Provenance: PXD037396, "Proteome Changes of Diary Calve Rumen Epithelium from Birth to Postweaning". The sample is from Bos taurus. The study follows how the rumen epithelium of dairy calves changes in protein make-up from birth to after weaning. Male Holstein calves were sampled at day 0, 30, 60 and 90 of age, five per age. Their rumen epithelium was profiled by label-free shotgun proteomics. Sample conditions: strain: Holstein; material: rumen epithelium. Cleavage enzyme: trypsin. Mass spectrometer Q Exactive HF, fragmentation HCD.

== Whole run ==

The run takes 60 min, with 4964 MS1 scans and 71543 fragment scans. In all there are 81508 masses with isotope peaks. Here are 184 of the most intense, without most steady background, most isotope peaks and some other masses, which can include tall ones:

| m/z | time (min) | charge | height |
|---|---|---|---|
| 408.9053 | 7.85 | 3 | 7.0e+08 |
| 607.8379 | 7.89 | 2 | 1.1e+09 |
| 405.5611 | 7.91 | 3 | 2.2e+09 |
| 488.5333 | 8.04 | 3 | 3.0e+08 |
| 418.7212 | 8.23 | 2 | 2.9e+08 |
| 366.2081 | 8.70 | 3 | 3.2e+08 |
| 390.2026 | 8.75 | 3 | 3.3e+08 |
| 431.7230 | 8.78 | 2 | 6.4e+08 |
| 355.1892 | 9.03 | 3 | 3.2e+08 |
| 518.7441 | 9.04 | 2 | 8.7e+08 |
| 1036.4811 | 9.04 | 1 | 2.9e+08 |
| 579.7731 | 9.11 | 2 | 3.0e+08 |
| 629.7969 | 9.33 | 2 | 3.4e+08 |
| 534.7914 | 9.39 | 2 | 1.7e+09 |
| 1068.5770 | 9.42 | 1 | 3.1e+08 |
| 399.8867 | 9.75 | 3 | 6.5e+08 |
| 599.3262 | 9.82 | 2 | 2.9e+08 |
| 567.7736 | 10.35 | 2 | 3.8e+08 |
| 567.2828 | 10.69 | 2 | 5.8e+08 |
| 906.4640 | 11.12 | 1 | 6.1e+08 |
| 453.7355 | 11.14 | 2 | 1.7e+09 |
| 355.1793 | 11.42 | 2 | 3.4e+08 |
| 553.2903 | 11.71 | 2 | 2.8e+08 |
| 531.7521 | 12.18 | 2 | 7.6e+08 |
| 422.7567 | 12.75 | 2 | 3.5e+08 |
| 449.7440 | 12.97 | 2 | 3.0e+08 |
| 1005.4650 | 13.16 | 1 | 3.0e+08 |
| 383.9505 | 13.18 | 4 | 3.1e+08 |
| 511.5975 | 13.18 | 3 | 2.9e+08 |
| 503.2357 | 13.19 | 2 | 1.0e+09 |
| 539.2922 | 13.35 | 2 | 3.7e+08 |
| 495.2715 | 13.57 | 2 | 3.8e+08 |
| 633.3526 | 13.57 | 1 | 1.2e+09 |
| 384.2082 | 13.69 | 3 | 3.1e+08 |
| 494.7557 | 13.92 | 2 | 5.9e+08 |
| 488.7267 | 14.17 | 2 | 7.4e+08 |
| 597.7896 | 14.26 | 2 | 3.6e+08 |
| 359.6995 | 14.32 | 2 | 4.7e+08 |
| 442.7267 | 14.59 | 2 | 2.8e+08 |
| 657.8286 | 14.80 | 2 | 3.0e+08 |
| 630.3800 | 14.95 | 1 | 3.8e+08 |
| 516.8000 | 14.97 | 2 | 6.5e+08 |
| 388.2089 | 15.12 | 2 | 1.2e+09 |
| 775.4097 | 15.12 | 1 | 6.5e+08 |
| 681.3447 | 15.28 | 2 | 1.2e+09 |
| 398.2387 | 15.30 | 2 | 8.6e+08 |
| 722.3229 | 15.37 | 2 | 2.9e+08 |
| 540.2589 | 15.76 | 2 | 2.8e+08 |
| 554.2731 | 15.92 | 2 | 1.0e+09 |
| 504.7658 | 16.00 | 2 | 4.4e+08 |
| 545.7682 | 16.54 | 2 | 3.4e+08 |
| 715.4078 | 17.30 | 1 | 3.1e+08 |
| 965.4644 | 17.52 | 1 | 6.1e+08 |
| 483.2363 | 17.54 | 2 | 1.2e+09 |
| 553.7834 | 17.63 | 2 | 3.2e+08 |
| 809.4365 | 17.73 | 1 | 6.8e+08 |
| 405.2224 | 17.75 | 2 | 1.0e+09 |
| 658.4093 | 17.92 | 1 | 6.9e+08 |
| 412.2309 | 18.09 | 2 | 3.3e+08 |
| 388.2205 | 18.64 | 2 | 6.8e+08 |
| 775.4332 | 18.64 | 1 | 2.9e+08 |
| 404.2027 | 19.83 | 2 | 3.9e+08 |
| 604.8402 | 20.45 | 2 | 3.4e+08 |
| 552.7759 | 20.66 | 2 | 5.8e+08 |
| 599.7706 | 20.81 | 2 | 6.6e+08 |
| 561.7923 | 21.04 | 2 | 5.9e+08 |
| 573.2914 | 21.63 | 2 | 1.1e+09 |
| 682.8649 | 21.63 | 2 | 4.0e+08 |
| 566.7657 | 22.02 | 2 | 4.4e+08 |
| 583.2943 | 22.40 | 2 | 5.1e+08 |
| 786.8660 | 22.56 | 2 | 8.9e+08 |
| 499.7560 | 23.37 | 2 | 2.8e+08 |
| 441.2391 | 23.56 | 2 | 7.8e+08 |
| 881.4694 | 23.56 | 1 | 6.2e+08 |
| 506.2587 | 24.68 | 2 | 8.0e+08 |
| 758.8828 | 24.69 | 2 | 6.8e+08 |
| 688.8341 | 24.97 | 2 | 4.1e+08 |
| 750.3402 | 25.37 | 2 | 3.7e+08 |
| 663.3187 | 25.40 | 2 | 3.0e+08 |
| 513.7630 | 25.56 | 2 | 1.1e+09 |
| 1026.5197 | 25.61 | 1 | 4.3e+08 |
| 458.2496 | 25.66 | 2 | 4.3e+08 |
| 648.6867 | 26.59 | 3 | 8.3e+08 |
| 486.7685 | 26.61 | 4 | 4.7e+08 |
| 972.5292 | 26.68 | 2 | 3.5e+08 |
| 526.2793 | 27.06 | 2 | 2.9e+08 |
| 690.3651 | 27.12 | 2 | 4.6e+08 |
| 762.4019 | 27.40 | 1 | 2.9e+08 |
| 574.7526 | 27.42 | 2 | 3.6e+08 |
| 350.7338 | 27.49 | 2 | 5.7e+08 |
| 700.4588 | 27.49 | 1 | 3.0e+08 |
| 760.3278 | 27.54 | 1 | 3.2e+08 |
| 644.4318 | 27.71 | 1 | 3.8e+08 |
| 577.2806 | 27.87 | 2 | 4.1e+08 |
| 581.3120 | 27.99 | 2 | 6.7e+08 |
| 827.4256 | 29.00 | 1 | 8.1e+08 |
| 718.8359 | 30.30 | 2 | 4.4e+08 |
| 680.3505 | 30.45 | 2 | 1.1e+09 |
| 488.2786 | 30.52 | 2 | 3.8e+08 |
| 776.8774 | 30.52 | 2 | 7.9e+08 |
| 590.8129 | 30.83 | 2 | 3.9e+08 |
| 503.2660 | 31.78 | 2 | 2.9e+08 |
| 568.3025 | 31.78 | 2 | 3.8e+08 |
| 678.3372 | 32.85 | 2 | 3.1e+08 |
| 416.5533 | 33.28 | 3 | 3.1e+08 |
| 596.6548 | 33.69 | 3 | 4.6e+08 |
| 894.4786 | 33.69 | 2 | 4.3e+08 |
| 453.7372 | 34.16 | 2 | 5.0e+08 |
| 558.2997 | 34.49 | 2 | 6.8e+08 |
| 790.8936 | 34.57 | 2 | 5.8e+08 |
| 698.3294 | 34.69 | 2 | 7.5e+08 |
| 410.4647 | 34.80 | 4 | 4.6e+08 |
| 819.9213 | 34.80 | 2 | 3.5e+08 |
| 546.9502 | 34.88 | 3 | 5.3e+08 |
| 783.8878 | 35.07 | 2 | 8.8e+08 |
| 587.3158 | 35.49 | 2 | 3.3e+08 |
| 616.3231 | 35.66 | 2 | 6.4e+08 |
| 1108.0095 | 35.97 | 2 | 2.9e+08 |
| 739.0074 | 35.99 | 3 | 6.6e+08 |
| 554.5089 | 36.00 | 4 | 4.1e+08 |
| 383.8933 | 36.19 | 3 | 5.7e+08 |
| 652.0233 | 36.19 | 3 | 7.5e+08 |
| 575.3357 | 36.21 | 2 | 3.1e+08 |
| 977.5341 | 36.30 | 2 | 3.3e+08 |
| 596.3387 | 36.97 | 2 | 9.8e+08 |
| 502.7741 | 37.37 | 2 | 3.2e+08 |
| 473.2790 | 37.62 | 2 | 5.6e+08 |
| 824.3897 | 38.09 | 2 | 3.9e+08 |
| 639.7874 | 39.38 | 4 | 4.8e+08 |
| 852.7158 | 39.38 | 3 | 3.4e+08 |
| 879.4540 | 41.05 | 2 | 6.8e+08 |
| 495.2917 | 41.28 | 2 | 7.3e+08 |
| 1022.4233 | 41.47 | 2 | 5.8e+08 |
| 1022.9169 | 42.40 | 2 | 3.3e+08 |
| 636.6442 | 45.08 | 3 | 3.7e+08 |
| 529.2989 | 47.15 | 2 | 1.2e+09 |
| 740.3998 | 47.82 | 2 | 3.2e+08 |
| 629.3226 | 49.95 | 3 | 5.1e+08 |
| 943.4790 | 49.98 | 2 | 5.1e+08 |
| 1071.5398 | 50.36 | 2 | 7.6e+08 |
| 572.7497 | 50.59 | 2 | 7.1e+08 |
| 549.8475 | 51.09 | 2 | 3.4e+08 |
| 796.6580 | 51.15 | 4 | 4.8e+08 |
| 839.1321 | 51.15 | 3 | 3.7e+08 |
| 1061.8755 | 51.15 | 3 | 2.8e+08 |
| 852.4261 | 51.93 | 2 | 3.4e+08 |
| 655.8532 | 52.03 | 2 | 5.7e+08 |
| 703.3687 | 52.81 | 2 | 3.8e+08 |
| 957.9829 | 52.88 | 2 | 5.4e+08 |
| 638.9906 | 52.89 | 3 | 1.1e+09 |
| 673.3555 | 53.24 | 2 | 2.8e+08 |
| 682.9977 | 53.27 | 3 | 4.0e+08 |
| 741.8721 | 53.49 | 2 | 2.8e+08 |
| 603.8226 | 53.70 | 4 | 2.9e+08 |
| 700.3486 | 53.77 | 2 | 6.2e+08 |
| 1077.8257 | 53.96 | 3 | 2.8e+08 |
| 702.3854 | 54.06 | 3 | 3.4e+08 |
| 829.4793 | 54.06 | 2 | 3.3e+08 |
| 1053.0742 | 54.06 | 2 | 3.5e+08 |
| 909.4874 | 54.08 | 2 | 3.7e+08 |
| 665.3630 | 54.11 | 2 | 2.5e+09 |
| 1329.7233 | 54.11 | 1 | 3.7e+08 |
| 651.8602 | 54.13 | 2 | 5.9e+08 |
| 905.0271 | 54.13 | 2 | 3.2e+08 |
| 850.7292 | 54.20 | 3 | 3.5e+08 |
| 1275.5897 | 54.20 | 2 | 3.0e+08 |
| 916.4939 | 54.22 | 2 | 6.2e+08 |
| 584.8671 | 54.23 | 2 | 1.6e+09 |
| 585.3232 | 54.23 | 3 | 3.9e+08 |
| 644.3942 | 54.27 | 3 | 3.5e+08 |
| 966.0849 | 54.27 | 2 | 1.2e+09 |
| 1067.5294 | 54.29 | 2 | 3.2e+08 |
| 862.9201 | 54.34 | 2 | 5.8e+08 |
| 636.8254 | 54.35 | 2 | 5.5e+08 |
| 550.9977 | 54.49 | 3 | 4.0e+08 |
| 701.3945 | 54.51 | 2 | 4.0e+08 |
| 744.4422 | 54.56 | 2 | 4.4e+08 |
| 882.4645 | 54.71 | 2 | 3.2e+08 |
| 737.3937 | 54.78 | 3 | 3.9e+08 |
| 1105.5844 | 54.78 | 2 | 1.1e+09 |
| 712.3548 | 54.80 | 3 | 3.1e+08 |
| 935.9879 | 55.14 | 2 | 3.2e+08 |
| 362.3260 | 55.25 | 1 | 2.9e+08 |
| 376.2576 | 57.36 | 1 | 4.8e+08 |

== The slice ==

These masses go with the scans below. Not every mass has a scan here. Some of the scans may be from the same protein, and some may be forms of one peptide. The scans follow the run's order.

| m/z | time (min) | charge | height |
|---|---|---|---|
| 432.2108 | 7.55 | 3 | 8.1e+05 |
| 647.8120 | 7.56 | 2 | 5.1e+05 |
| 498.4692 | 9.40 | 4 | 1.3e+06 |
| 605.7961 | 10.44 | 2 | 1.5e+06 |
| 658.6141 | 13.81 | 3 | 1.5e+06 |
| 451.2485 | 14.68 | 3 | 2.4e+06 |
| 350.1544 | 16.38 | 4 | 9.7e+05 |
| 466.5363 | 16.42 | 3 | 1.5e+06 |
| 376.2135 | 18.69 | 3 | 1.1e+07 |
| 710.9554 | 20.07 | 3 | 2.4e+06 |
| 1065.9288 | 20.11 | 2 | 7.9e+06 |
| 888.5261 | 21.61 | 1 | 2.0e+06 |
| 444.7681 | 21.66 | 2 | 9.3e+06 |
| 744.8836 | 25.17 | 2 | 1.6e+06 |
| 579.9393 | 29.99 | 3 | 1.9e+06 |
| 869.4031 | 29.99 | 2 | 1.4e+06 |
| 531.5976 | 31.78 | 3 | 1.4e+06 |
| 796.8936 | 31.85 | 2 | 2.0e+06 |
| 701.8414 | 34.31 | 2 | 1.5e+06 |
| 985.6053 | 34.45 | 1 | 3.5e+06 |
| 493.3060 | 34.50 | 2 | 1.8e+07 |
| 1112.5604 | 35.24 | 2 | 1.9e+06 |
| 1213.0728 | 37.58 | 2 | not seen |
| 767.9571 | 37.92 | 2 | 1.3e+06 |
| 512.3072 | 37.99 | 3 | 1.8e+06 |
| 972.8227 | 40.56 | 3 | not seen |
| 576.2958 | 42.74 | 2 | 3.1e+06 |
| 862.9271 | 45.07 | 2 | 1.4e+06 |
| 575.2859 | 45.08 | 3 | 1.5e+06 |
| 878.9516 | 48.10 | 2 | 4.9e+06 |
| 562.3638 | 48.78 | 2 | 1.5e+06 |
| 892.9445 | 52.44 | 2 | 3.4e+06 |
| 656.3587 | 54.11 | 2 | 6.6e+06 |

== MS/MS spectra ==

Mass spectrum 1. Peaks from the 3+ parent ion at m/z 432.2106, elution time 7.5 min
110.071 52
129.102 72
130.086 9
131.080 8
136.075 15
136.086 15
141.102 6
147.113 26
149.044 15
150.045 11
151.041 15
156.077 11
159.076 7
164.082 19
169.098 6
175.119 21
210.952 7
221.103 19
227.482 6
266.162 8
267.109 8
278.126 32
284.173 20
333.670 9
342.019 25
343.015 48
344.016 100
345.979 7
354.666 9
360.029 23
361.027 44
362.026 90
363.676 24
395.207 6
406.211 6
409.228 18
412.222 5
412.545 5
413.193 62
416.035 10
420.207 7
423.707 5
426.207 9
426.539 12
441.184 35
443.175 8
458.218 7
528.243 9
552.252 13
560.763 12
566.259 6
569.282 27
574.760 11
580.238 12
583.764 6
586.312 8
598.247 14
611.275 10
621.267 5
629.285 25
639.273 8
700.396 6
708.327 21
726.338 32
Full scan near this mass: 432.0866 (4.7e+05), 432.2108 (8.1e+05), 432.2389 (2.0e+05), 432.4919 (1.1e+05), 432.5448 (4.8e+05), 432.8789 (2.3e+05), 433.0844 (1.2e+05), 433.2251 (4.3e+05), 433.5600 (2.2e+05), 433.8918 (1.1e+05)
Top candidate: (+26.02)-HGGYKPTDEHK
Probability correct: 85%
Source protein: Creatine kinase B-type (CKB, Q5EA61)
Peak assignments: immonium H (110.07), y1-18 (129.10), y1-17 (130.09), immonium Y (136.08), a1 (136.09), y1 (147.11), b1 (164.08), b2 (221.10), y2-18 (266.16), b3 (278.13), y2 (284.17), b6^2+ (333.67), y6-18^2+ (354.67), y6^2+ (363.68), y3-18 (395.21), int. GGYK (406.21), a4 (413.19), prec-18^3+ (426.21), prec-17^3+ (426.54), b4 (441.18), int. PTDE (443.18), y4 (528.24), b5-17 (552.25), b5 (569.28), b10^2+ (574.76), int. PTDEH (580.24), y5-18 (611.28), y5 (629.29), y6-18 (708.33), y6 (726.34)

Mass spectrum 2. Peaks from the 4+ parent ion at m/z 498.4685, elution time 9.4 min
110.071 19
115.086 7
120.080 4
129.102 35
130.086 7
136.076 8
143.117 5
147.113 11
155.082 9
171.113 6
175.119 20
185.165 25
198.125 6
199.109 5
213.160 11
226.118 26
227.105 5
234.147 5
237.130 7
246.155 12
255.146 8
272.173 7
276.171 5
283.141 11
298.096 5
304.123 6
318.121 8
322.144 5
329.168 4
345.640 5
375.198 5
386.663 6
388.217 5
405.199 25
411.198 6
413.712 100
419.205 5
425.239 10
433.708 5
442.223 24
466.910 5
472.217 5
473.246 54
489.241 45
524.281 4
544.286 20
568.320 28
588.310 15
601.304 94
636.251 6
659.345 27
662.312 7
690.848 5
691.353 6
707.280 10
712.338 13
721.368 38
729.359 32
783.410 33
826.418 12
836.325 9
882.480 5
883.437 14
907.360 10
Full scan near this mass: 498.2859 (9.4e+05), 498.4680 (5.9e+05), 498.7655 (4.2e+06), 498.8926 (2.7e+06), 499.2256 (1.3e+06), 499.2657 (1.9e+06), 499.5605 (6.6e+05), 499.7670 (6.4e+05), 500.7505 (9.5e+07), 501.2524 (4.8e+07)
Top candidate: C(+57.02)HAEHTPEEEIDHTGTK
Probability correct: 90%
Source protein: Heat shock 70 kDa protein 4L (HSPA4L, A0A3Q1M7L5)
Peak assignments: immonium H (110.07), y1-18 (129.10), y1-17 (130.09), y1 (147.11), b2 (298.10), b5^2+ (318.12), y4-18 (388.22), y11^3+ (419.21)

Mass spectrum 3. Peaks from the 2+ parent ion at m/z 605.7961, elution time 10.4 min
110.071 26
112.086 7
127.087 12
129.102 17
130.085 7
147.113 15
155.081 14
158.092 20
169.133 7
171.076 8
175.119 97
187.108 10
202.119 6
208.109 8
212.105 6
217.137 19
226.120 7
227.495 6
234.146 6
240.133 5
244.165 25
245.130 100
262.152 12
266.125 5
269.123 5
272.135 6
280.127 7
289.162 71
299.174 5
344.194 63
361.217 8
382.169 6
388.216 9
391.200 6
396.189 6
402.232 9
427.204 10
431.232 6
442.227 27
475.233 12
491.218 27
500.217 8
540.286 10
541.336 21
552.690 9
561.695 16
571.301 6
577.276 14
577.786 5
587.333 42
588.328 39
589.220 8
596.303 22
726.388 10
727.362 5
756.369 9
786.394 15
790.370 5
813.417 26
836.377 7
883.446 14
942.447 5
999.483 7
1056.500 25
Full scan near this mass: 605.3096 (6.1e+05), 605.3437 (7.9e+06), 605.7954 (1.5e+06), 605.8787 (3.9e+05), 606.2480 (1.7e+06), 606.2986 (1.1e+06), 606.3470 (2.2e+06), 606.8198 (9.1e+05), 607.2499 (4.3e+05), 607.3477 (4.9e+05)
Top candidate: GPGGESSVIHDR
Probability correct: 99%
Source protein: Periplakin (PPL, F1N2K8)
Peak assignments: immonium H (110.07), immonium R-17 (112.09), a2 (127.09), b2 (155.08), y1-17 (158.09), y1 (175.12), b3 (212.11), b4 (269.12), y2-18 (272.14), y3 (427.20), y4 (540.29), y11^2+ (577.28), y6 (726.39), y7 (813.42), y9 (999.48), y10 (1056.50)

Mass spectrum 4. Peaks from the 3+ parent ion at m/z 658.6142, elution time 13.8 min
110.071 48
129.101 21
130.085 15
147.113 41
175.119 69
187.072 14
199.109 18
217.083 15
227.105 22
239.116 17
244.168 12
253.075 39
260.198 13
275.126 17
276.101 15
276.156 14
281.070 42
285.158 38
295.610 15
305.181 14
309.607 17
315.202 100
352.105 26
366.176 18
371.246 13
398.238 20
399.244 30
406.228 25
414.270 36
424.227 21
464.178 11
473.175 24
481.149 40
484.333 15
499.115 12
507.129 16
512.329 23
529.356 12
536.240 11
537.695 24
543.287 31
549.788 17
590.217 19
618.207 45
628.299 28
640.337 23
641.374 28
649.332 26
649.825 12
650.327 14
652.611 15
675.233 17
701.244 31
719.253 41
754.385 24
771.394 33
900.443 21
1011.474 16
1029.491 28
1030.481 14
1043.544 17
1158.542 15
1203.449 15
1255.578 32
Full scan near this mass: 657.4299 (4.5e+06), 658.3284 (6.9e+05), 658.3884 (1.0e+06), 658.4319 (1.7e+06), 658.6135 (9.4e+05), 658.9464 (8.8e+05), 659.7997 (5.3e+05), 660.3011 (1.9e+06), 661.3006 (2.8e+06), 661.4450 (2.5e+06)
Compared with scan 2, the neutral mass is about 17.02 Da lighter. The peaks in common include that scan's y1. Moved by the same mass, divided by the ion's charge: scan 2's b2 to 281.07, b5^2+ to 309.61.
Top candidate: C(+39.99)HAEHTPEEEIDHTGTK
Probability correct: 75%
Source protein: Heat shock 70 kDa protein 4L (HSPA4L, A0A3Q1M7L5), if the peptide is right
Peak assignments: immonium H (110.07), y1-18 (129.10), y1-17 (130.09), y1 (147.11), int. TP (199.11), a2 (253.08), b2 (281.07), y3 (305.18), b5^2+ (309.61), b3 (352.11), int. IDH (366.18), y4 (406.23), b8-18^2+ (464.18), b8^2+ (473.18), b4 (481.15), b9^2+ (537.70), y5 (543.29), a5 (590.22), b5 (618.21), y11^2+ (628.30), prec-18^3+ (652.61), b6-18 (701.24), b6 (719.25), y7-17 (754.39), y7 (771.39), y8 (900.44), y9-18 (1011.47), y9 (1029.49), y10 (1158.54), b10 (1203.45), y11 (1255.58)

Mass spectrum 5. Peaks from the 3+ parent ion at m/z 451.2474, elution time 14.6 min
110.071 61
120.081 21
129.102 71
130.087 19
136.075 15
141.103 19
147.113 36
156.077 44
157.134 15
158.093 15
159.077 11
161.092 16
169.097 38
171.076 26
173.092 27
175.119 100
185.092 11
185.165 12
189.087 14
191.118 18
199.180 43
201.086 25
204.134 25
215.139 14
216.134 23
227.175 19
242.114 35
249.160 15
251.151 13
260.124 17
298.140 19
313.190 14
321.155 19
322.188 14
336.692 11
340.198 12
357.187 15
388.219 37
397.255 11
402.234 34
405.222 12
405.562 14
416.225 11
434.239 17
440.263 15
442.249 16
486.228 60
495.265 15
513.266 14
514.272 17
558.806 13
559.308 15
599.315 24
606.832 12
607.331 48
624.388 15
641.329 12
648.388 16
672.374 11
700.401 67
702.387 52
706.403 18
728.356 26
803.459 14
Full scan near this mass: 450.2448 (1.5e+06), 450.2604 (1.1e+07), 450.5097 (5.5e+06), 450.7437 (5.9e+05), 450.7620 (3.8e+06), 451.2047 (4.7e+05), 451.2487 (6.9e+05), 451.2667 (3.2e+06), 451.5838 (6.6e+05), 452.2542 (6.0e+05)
Top candidate: REAELEVQHLK
Probability correct: 99%
Source protein: Periplakin (PPL, F1N2K8)
Peak assignments: immonium H (110.07), y1-18 (129.10), y1-17 (130.09), y1 (147.11), b3 (357.19), y3 (397.26), b4 (486.23), b5 (599.32), y5 (624.39), b6 (728.36)

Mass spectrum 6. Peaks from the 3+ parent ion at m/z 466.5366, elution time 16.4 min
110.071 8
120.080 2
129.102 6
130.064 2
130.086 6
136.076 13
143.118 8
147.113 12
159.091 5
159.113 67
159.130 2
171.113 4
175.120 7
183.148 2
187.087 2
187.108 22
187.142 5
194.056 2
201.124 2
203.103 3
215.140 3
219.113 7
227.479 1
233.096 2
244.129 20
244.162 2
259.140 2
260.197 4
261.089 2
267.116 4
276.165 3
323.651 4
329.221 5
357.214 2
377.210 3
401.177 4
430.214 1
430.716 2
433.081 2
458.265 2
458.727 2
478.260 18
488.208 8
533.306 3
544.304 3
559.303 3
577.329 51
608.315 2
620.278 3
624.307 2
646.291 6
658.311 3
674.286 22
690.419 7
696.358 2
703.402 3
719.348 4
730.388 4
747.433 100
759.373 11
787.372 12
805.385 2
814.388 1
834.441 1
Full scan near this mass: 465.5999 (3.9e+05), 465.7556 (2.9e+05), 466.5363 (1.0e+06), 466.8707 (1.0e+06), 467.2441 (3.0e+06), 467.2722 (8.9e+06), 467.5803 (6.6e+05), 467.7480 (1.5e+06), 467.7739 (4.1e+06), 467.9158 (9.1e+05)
Top candidate: YMEDYHQFHK
Probability correct: 90%
Source protein: Periplakin (PPL, F1N2K8)
Peak assignments: immonium H (110.07), immonium F (120.08), y1-18 (129.10), y1-17 (130.09), immonium Y (136.08), y1 (147.11), a2 (267.12), y6^2+ (430.21), y6^2+ isotope (430.72), y4 (559.30), y5 (696.36)
Probable co-eluting peptide: SVGIVTTTR (2+, m/z 467.27): y1 (175.12), b2 (187.11), b3 (244.13), y2 (276.17), b4 (357.21), y4 (478.26), y5 (577.33), y6 (690.42), y7 (747.43)

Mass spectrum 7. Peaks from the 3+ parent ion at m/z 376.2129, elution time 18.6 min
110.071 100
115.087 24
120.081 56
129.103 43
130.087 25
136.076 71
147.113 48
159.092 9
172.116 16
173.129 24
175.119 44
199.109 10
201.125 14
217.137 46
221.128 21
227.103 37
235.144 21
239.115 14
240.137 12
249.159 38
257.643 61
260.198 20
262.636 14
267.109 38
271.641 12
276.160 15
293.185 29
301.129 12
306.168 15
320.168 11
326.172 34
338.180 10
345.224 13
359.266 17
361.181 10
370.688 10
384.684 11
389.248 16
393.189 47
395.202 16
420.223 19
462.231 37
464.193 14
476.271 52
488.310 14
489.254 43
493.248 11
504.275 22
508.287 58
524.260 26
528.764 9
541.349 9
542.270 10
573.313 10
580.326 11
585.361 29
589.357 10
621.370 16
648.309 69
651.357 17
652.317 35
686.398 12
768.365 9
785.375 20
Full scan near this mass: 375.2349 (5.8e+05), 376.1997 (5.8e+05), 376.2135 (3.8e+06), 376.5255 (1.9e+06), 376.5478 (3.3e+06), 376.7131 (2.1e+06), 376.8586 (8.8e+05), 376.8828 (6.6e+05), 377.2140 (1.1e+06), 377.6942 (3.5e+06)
Top candidate: HEKFPEVLK
Probability correct: 99%
Source protein: Creatine kinase B-type (CKB, Q5EA61)
Peak assignments: immonium H (110.07), immonium F (120.08), y1-18 (129.10), y1-17 (130.09), y1 (147.11), a2 (239.12), y2 (260.20), b4-18^2+ (262.64), b2 (267.11), b4^2+ (271.64), y5^2+ (293.19), b5^2+ (320.17), int. PEV (326.17), y3 (359.27), b6^2+ (384.68), b3 (395.20), y4 (488.31), b4-18 (524.26), b4 (542.27), y5 (585.36), b6 (768.37)
Probable co-eluting peptide: AASLHWTGER (3+, m/z 376.53): y1 (175.12), y3 (361.18), y4 (462.23), y5 (648.31), y6 (785.38)

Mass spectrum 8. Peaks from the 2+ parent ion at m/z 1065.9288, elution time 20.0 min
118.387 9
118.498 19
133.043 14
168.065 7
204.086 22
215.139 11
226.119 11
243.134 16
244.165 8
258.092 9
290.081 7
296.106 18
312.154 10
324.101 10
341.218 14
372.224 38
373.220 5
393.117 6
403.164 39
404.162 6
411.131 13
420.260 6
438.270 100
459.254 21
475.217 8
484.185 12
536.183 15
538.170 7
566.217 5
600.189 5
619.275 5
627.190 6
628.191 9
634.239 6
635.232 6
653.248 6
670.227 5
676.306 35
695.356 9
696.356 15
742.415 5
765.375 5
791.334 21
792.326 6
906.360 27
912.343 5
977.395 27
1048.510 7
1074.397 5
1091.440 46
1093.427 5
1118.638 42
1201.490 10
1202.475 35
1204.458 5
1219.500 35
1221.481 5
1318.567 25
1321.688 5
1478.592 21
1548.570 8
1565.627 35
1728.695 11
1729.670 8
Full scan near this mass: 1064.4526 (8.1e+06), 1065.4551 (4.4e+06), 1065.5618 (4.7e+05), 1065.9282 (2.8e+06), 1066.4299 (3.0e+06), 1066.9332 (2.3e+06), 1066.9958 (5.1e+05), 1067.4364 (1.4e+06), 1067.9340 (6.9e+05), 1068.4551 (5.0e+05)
Top candidate: LEC(+57.02)YSC(+57.02)VQNADDGC(+57.02)SPQK
Probability correct: 99%
Source protein: Ly6/PLAUR domain-containing protein 3 (LYPD3, F1MHK5)
Peak assignments: immonium C(cam) (133.04), a2 (215.14), int. PQ (226.12), b2 (243.13), int. EC(+57.02) (290.08), int. C(+57.02)Y-28 (296.11), int. C(+57.02)Y (324.10), y3 (372.22), b3 (403.16), int. C(+57.02)YS (411.13), y4 (459.25), y6 (676.31), y7 (791.33), y8 (906.36), y9 (977.40), y10 (1091.44), y11-18 (1201.49), y11-17 (1202.48), y11 (1219.50), y12 (1318.57), y13 (1478.59), y14 (1565.63), y15 (1728.70)

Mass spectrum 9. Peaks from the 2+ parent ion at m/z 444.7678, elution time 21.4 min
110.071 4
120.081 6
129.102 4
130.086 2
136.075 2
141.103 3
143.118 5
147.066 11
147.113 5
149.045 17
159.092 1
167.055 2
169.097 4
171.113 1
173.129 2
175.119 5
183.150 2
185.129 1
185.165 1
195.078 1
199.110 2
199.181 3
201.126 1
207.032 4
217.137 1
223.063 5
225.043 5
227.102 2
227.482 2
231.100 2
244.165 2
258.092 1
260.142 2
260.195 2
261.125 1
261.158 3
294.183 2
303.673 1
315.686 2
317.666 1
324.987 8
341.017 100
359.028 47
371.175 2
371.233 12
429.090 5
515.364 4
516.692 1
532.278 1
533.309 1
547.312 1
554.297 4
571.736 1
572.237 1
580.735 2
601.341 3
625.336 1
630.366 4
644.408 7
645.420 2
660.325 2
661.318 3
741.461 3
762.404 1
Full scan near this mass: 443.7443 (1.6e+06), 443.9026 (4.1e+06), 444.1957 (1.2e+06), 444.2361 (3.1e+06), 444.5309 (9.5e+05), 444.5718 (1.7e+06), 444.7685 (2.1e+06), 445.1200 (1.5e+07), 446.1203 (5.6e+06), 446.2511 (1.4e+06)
Top candidate: FPEVLKR
Probability correct: 90%
Source protein: Creatine kinase B-type (CKB, Q5EA61)
Peak assignments: immonium F (120.08), y1 (175.12), a2 (217.14), y6^2+ (371.23), y4 (515.36), y5 (644.41), y6 (741.46)

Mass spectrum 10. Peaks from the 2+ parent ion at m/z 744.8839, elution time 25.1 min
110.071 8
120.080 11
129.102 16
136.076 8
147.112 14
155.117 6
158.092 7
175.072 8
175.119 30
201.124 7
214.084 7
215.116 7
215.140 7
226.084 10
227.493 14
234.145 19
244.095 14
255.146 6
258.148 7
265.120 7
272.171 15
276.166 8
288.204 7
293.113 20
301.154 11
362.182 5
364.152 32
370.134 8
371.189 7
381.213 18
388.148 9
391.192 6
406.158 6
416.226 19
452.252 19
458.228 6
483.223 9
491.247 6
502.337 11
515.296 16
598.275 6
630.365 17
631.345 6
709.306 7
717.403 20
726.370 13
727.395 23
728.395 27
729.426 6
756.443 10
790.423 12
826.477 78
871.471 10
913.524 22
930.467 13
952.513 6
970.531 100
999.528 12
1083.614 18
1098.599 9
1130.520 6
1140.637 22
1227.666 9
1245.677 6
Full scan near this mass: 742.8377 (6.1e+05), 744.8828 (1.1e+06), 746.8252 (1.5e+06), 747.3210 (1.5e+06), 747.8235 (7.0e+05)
Top candidate: SSSSGLGSPTIVGSPR
Probability correct: 99%
Source protein: Myeloid associated differentiation marker (MYADM, A0AAA9S5X2)
Peak assignments: y1-17 (158.09), b2 (175.07), y1 (175.12), int. TI (215.14), b3-18 (244.10), y2-17 (255.15), y2 (272.17), b5-18 (388.15), b5 (406.16), y4 (416.23), y5 (515.30), y7 (729.43), y8 (826.48), y10-18 (952.51), y10 (970.53), y11 (1083.61), y12 (1140.64), y13 (1227.67)

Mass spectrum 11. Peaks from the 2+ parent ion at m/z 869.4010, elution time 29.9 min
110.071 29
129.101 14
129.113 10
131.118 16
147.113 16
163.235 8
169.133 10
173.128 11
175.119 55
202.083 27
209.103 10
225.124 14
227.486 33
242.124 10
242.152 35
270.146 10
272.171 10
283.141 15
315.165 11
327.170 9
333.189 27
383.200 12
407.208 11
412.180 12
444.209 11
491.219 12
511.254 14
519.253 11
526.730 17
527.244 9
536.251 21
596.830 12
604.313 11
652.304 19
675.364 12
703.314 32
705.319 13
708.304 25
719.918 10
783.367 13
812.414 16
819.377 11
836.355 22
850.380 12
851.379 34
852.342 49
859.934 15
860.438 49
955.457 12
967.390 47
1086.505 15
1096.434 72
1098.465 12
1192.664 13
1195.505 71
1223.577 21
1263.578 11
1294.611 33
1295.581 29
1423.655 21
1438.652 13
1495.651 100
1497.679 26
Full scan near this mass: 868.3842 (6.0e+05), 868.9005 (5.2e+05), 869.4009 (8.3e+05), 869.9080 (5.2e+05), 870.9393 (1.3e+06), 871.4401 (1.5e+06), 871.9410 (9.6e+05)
Top candidate: NSIEAHMEAVHADWK
Probability correct: 98%
Source protein: Periplakin (PPL, F1N2K8)
Peak assignments: immonium H (110.07), y1-18 (129.10), y1 (147.11), b2 (202.08), b3 (315.17), y2 (333.19), b4 (444.21), y4 (519.25), b6 (652.30), b13^2+ (703.31), y8 (955.46), y9 (1086.51), y10 (1223.58), y11 (1294.61), y12 (1423.66)
Probable co-eluting peptide: IQGGSVVEMQGDEMTR (2+, m/z 868.90): y1 (175.12), b2 (242.15), y3 (407.21), y4 (536.25), y7 (836.36), y9 (1096.43), y10 (1195.51), y14 (1495.65)

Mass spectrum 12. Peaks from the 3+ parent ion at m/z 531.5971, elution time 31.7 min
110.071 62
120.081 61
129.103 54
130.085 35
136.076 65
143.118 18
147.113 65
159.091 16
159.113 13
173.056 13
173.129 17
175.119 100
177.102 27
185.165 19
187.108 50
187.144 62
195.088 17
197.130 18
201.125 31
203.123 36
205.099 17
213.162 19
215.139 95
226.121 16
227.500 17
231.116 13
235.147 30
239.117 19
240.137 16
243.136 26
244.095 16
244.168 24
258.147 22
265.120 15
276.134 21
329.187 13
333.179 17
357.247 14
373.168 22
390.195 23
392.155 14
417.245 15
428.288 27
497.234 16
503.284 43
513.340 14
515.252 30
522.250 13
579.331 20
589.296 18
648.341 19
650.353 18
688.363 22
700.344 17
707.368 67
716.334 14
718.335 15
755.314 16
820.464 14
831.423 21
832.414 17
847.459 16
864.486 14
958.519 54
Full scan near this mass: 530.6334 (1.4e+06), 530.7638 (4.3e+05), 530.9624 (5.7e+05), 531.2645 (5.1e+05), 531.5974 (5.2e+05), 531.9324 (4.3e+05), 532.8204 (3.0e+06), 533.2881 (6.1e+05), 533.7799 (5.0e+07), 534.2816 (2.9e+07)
Top candidate: EKQEEELGFLQDK
Probability correct: 99%
Source protein: Periplakin (PPL, F1N2K8)
Peak assignments: immonium F (120.08), y1-18 (129.10), y1-17 (130.09), y1 (147.11), b2-18 (240.14), y4-18^2+ (243.14), b2 (258.15), y3-17 (373.17), y3 (390.20), b4-18 (497.23), y4 (503.28), b4 (515.25), y5 (650.35), y6 (707.37), b6-18 (755.31), y7 (820.46)

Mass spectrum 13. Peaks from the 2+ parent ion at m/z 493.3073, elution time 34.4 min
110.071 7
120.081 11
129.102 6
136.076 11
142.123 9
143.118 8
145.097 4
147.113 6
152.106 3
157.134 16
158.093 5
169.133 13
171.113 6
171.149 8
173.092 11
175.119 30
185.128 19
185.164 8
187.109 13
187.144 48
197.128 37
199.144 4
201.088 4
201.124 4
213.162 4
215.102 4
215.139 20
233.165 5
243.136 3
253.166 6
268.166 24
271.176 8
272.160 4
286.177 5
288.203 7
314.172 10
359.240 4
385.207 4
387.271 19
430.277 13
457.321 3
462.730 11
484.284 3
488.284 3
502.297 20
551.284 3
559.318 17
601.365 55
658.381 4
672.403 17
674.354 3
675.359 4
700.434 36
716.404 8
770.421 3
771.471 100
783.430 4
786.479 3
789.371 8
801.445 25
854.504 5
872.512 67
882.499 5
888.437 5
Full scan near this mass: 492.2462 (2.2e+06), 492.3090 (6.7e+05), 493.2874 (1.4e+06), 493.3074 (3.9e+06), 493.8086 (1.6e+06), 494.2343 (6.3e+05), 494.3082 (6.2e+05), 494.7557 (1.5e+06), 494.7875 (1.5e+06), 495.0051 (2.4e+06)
Top candidate: ITAVVDVIR
Probability correct: 99%
Source protein: Prolactin-inducible protein homolog (PIP, P60986)
Peak assignments: int. AV-28 (143.12), int. TA-28 (145.10), y1-17 (158.09), int. AV (171.11), int. VV-28 (171.15), int. TA (173.09), y1 (175.12), int. VD-28 (187.11), a2 (187.14), b2-18 (197.13), int. VV (199.14), int. VD (215.10), b2 (215.14), y4-17^2+ (243.14), b3-18 (268.17), y2-17 (271.18), int. TAV (272.16), b3 (286.18), y2 (288.20), int. VVD (314.17), int. AVVD (385.21), y3 (387.27), y4-18 (484.28), y4 (502.30), y5 (601.37), y6 (700.43), y7 (771.47), y8-18 (854.50), y8 (872.51)

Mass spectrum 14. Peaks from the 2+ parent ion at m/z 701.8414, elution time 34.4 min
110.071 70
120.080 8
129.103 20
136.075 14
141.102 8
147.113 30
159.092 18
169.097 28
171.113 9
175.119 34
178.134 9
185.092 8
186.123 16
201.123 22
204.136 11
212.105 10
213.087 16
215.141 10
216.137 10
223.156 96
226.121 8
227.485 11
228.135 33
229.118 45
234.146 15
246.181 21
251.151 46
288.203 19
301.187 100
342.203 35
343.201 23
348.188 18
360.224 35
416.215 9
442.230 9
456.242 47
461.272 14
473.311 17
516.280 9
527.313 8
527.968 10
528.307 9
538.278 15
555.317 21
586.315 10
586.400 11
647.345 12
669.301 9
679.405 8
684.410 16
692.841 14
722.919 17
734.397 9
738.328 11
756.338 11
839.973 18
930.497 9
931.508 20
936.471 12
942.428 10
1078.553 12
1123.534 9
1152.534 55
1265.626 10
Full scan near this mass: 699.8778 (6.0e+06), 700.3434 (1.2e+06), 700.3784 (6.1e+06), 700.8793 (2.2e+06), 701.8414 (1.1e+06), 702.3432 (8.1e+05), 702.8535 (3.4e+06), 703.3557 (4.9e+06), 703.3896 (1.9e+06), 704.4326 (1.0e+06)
Top candidate: HISEAMSWLNSK
Probability correct: 99%
Source protein: Heat shock 70 kDa protein 4L (HSPA4L, A0A3Q1M7L5)
Peak assignments: immonium H (110.07), y1-18 (129.10), y1 (147.11), immonium W (159.09), y2-18 (216.14), a2 (223.16), y2 (234.15), b2 (251.15), y3 (348.19), y4 (461.27), y5 (647.35), b6 (669.30), prec-18^2+ (692.84), y6 (734.40), b7-18 (738.33), b7 (756.34), y8 (936.47), b8 (942.43), y10 (1152.53), y11 (1265.63)

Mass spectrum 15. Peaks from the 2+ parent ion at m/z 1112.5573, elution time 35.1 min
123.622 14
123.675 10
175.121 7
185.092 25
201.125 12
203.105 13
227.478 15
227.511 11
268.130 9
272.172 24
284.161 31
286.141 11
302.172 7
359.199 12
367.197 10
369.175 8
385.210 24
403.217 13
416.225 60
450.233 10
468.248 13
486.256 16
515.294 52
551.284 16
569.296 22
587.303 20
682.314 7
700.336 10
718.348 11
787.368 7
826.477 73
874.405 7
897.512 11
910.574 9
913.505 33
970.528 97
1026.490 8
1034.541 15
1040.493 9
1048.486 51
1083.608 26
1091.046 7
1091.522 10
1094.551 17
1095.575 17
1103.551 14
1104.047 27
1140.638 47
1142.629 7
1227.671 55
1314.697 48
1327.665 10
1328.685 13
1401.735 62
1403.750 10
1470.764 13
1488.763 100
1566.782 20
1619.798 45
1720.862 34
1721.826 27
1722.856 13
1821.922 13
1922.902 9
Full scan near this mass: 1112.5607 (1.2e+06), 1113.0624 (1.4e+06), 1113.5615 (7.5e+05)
Compared with scan 10, this peptide measures about 735.35 Da heavier. Recurring here: scan 10's y2, y4, y5, y8, y10, y11, y12 and y13.
Top candidate: TTVTTTMSSSSGLGSPTIVGSPR
Probability correct: 99%
Source protein: Myeloid associated differentiation marker (MYADM, A0AAA9S5X2)
Peak assignments: y1 (175.12), b2-18 (185.09), int. TV (201.13), b2 (203.11), int. SPT-18 (268.13), y2 (272.17), b3-18 (284.16), int. SPT (286.14), b3 (302.17), y3 (359.20), b4-18 (385.21), b4 (403.22), y4 (416.23), b5-18 (486.26), y5 (515.29), b6-18 (587.30), b7-18 (718.35), y8 (826.48), y9 (913.51), y10 (970.53), y11 (1083.61), prec-18^2+ (1103.55), prec-17^2+ (1104.05), y12 (1140.64), y13 (1227.67), y14 (1314.70), y15 (1401.74), y16-18 (1470.76), y16 (1488.76), y17 (1619.80), y18 (1720.86), y19 (1821.92)

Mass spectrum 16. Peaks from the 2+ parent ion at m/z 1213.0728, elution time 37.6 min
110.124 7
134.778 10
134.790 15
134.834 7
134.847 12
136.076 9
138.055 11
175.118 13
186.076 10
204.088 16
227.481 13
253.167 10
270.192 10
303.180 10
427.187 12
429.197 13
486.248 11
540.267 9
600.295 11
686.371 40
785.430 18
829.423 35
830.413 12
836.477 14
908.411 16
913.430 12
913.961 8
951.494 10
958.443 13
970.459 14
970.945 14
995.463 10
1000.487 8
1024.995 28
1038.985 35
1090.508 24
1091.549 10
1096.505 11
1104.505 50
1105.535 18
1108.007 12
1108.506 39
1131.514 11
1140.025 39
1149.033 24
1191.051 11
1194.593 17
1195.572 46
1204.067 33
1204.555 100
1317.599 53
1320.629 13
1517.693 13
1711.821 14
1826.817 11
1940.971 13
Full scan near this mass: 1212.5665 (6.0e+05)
Top candidate: LRFPAEDEFPDLSGHNNHMAK
Probability correct: 99%
Source protein: Creatine kinase B-type (CKB, Q5EA61)
Peak assignments: b2-17 (253.17), b2 (270.19), y4 (486.25), y5 (600.30), b7 (829.42), y8 (908.41), b16^2+ (913.43), b17^2+ (970.46), y9 (995.46), b18^2+ (1038.99), y10-18 (1090.51), b19^2+ (1104.51), b9 (1105.54), b20-17^2+ (1131.51), b20^2+ (1140.03), prec-18^2+ (1204.07), prec-17^2+ (1204.56), b11 (1317.60), y12 (1320.63), b15 (1711.82)

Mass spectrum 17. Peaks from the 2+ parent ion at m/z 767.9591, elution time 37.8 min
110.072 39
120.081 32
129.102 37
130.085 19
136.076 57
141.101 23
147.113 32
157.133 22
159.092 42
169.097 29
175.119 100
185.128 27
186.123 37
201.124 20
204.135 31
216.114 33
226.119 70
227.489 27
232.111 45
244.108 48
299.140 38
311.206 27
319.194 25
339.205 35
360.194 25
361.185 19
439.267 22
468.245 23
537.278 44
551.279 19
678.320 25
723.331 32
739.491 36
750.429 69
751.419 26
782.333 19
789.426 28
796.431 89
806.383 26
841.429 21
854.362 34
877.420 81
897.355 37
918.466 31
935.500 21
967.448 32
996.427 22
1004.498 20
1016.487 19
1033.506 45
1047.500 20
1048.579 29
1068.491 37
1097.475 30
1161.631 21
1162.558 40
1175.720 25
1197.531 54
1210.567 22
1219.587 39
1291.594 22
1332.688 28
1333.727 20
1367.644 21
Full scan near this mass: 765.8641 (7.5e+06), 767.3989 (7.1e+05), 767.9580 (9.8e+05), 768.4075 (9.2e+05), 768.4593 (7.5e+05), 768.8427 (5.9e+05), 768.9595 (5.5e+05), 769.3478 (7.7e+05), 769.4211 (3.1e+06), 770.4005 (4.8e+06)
Top candidate: AITAILRPPLEQGR
Probability correct: 90%
Source protein: Periplakin (PPL, F1N2K8)
Peak assignments: a2 (157.13), y1 (175.12), b2 (185.13), b4-18 (339.21), y3 (360.19), b7 (739.49), y7 (796.43), y8-17 (935.50), y9-17 (1048.58), b11 (1175.72)

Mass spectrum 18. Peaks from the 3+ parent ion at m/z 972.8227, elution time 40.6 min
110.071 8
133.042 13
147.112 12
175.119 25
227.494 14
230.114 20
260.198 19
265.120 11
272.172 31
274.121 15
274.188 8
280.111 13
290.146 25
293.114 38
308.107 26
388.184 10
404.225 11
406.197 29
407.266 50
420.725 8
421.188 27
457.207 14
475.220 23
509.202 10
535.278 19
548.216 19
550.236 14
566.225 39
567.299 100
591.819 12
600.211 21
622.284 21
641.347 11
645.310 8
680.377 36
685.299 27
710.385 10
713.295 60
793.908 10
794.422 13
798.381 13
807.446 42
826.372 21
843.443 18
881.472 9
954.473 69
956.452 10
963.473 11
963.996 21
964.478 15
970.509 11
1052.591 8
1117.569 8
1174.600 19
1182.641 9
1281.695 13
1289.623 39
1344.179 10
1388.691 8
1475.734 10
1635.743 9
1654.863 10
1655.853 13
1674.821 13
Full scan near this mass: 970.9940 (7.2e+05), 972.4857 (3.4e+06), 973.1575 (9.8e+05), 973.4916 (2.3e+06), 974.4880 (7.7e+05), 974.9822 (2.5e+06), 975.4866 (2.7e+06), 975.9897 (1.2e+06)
Top candidate: TQPLQHHNLLVC(+57.02)SVN(+0.98)GFYPGHIEVR
Probability correct: 99%
Source protein: Major histocompatibility complex, class II, DR beta 4 (HLA-DRB4, Q1JP81)
Peak assignments: immonium H (110.07), immonium C(cam) (133.04), y1 (175.12), b2 (230.11), y2 (274.19), y7^2+ (404.23), b9^2+ (535.28), b10^2+ (591.82), b11^2+ (641.35), y11^2+ (645.31), y6 (710.39), y7 (807.45), b8 (956.45), y8 (970.51), y9 (1117.57), y10 (1174.60), b10 (1182.64), b11 (1281.70), y11 (1289.62), y23^2+ (1344.18), y12 (1388.69), y13 (1475.73), y14 (1635.74)

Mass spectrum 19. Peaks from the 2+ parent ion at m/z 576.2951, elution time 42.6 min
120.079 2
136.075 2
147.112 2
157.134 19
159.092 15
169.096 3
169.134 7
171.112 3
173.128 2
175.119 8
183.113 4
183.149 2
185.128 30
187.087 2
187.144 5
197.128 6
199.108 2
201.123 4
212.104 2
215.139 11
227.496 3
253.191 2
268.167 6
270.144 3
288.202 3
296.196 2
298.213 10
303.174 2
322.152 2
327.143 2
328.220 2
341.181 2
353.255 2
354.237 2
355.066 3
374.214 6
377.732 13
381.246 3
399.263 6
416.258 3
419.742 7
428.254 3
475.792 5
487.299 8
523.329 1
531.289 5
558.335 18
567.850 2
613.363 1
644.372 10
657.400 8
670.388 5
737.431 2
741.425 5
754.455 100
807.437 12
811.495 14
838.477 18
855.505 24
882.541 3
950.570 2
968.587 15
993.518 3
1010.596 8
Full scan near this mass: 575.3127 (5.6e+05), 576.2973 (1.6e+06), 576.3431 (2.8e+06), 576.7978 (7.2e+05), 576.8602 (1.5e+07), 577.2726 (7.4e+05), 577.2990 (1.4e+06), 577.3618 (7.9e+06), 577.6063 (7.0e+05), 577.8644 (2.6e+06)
Top candidate: GTWYLDQIR
Probability correct: 90%
Source protein: Arylamine N-acetyltransferase 1 (NAT1, Q1JPA6)
Peak assignments: immonium Y (136.08), immonium W (159.09), y1 (175.12), y2 (288.20), b3-18 (327.14), y3 (416.26), y4 (531.29), y5 (644.37), y6 (807.44), y7 (993.52)

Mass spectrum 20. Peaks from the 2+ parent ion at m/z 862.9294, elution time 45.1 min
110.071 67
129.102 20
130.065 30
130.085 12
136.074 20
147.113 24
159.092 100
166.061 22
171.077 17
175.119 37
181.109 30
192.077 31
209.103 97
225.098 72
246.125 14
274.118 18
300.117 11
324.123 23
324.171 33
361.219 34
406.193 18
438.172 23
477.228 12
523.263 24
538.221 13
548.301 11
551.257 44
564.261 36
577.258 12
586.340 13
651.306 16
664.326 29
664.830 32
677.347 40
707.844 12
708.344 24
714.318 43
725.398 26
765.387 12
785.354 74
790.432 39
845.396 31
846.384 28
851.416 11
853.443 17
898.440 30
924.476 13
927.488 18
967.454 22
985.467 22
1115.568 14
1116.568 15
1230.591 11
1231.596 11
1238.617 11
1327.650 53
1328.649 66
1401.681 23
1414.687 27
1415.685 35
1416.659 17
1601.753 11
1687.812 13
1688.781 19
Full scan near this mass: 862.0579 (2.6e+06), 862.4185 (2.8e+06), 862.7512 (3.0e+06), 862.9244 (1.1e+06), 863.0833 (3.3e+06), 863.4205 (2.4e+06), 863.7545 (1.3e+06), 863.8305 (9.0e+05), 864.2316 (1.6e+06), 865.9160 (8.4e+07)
Top candidate: SHVYFWN(+0.98)LEGGSLSK
Probability correct: 50%
Also possible: SHVYFWNLEGGSLSK isolated at M+1 10%
Deamidation and a 13C precursor both add about 1 Da.
Source protein: EMAP like 2 (EML2, A0A3Q1LJU5), if the peptide is right
Peak assignments for the first candidate: immonium H (110.07), y1-18 (129.10), y1-17 (130.09), immonium Y (136.07), y1 (147.11), immonium W (159.09), b2 (225.10), b3 (324.17), y6 (548.30), y7 (677.35), y8 (790.43), y11 (1238.62), y12 (1401.68)

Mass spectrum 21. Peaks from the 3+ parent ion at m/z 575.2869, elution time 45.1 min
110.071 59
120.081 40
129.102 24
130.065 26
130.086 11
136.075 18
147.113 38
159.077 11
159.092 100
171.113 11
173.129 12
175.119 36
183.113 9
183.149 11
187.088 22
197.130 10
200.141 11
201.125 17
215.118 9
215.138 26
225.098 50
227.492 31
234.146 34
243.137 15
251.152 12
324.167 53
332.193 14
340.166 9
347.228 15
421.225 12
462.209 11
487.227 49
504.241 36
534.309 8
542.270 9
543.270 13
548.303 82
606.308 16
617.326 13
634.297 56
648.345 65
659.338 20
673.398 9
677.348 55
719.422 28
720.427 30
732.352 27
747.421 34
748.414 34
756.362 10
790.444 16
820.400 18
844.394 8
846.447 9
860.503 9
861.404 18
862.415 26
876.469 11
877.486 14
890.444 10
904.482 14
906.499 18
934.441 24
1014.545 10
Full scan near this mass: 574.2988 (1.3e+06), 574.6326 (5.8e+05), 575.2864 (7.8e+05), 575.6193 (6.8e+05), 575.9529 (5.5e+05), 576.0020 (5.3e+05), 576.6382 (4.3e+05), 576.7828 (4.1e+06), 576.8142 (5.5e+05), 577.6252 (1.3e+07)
Top candidate: SHVYFWNLEGGSLSK
Probability correct: 99%
Source protein: EMAP like 2 (EML2, A0A3Q1LJU5)
Peak assignments: immonium H (110.07), immonium F (120.08), y1-18 (129.10), y1-17 (130.09), immonium Y (136.08), y1 (147.11), immonium W (159.09), int. SL-28 (173.13), int. SL-18 (183.11), int. SL (201.13), b2 (225.10), y2 (234.15), b3 (324.17), y3 (347.23), b4 (487.23), y6 (548.30), b5 (634.30), y7-18 (659.34), y7 (677.35), y9 (904.48)

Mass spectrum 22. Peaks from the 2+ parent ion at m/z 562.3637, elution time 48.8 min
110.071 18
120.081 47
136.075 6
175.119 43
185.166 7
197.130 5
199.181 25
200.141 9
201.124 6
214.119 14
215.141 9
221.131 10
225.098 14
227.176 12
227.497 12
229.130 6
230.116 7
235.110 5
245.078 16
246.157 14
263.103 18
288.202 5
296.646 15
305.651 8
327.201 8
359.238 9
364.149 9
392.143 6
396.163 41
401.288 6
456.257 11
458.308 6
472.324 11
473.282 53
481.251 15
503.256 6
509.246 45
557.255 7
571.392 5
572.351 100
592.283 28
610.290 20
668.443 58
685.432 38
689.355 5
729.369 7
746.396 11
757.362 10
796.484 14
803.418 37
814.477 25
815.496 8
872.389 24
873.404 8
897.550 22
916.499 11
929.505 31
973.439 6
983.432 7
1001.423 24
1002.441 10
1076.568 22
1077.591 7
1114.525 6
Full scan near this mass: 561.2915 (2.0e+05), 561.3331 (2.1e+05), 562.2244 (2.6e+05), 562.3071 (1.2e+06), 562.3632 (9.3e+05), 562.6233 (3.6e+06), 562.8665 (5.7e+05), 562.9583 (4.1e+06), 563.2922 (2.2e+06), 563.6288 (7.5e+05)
Top candidate: LLTQPLGLLR
Probability correct: 99%
Source protein: Myeloid associated differentiation marker (MYADM, A0AAA9S5X2)
Peak assignments: y1 (175.12), a2 (199.18), b2 (227.18), y2 (288.20), y3 (401.29), y4 (458.31), y5 (571.39), y6 (668.44), y8 (897.55)

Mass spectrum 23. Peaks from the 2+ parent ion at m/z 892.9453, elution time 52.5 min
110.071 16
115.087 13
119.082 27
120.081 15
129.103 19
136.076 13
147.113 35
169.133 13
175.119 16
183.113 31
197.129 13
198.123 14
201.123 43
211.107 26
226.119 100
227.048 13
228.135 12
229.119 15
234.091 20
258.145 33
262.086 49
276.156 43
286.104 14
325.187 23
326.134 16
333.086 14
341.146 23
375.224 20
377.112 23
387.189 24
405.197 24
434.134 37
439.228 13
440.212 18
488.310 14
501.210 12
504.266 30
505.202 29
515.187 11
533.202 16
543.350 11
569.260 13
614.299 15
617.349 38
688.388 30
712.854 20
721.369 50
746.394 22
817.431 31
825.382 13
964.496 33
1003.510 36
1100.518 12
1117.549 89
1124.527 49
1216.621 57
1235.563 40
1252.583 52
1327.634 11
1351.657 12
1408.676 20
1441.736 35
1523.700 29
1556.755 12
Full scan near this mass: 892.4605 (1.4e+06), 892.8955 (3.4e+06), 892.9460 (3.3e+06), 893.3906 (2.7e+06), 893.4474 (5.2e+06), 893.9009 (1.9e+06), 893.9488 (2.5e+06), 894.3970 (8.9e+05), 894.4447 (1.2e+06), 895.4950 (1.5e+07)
Top candidate: EVDPQVNWEALVEEK
Probability correct: 99%
Source protein: Periplakin (PPL, F1N2K8)
Peak assignments: y1-18 (129.10), y1 (147.11), int. PQ-28 (198.12), a2 (201.12), b2-18 (211.11), int. PQ (226.12), int. QV (228.14), b2 (229.12), y2-18 (258.15), y2 (276.16), int. PQV (325.19), b3-18 (326.13), int. DPQ (341.15), y3-18 (387.19), y3 (405.20), int. PQVN (439.23), int. VDPQ (440.21), int. NWEA (501.21), y4 (504.27), b5 (569.26), y5 (617.35), y6 (688.39), y12-17^2+ (712.85), y12^2+ (721.37), y7 (817.43), y8 (1003.51), y9-17 (1100.52), y9 (1117.55), y10 (1216.62), y12 (1441.74), y13 (1556.76)
Probable co-eluting peptide: TC(+57.02)DGVQC(+57.02)AFEELVEK (2+, m/z 892.90): b2 (262.09), y3 (375.22), b3 (377.11), b4 (434.13), y4 (488.31), b5 (533.20), y6 (746.39), y8 (964.50), y9 (1124.53), y10 (1252.58), y11 (1351.66), y12 (1408.68), y13 (1523.70)

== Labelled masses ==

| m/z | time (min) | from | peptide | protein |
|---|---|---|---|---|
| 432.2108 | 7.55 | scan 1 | (+26.02)-HGGYKPTDEHK | CKB |
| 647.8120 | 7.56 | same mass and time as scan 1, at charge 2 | (+26.02)-HGGYKPTDEHK | CKB |
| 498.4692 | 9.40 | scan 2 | C(+57.02)HAEHTPEEEIDHTGTK | HSPA4L |
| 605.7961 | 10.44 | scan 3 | GPGGESSVIHDR | PPL |
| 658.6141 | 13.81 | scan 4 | C(+39.99)HAEHTPEEEIDHTGTK (uncertain) | HSPA4L, if the peptide is right |
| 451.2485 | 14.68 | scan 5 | REAELEVQHLK | PPL |
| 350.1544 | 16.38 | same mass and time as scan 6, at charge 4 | YMEDYHQFHK | PPL |
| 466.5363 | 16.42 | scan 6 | YMEDYHQFHK | PPL |
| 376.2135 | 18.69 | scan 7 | HEKFPEVLK | CKB |
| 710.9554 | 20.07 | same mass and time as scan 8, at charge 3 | LEC(+57.02)YSC(+57.02)VQNADDGC(+57.02)SPQK | LYPD3 |
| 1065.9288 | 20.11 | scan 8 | LEC(+57.02)YSC(+57.02)VQNADDGC(+57.02)SPQK | LYPD3 |
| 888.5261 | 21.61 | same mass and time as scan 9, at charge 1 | FPEVLKR | CKB |
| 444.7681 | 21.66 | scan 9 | FPEVLKR | CKB |
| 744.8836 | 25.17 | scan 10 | SSSSGLGSPTIVGSPR | MYADM |
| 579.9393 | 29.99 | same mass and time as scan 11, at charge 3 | NSIEAHMEAVHADWK | PPL |
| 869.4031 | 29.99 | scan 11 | NSIEAHMEAVHADWK | PPL |
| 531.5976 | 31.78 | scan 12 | EKQEEELGFLQDK | PPL |
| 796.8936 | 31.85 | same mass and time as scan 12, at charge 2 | EKQEEELGFLQDK | PPL |
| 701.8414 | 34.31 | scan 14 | HISEAMSWLNSK | HSPA4L |
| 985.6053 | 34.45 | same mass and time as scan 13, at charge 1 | ITAVVDVIR | PIP |
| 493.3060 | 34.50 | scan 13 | ITAVVDVIR | PIP |
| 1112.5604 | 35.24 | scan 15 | TTVTTTMSSSSGLGSPTIVGSPR | MYADM |
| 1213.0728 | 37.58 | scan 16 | LRFPAEDEFPDLSGHNNHMAK | CKB |
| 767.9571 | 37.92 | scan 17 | AITAILRPPLEQGR | PPL |
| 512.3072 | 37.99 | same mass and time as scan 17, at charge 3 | AITAILRPPLEQGR | PPL |
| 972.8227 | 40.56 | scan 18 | TQPLQHHNLLVC(+57.02)SVN(+0.98)GFYPGHIEVR | HLA-DRB4 |
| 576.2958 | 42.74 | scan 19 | GTWYLDQIR | NAT1 |
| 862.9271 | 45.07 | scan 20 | SHVYFWN(+0.98)LEGGSLSK (only a guess) | EML2, if the peptide is right |
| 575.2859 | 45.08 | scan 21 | SHVYFWNLEGGSLSK | EML2 |
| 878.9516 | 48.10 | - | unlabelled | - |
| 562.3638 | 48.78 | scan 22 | LLTQPLGLLR | MYADM |
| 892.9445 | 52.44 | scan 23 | EVDPQVNWEALVEEK | PPL |
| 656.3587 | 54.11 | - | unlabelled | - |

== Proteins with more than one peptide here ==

- Scans 1, 7, 9 and 16: 4 peptides of Creatine kinase B-type (CKB, Q5EA61). These scans cover residues 12-32, 97-107 and 305-314 of its 381 residues.
- Scans 2 and 14: 2 peptides of Heat shock 70 kDa protein 4L (HSPA4L, A0A3Q1M7L5). These scans cover residues 724-740 and 924-935 of its 1023 residues. Scan 4 may belong here too.
- Scans 3, 5, 6, 11, 12, 17 and 23: 7 peptides of Periplakin (PPL, F1N2K8). These scans cover residues 246-260, 400-414, 429-438, 636-649, 1197-1209, 1526-1536 and 1817-1828 of its 1871 residues.
- Scans 10, 15 and 22: 3 peptides of Myeloid associated differentiation marker (MYADM, A0AAA9S5X2). These scans cover residues 8-40 of its 344 residues.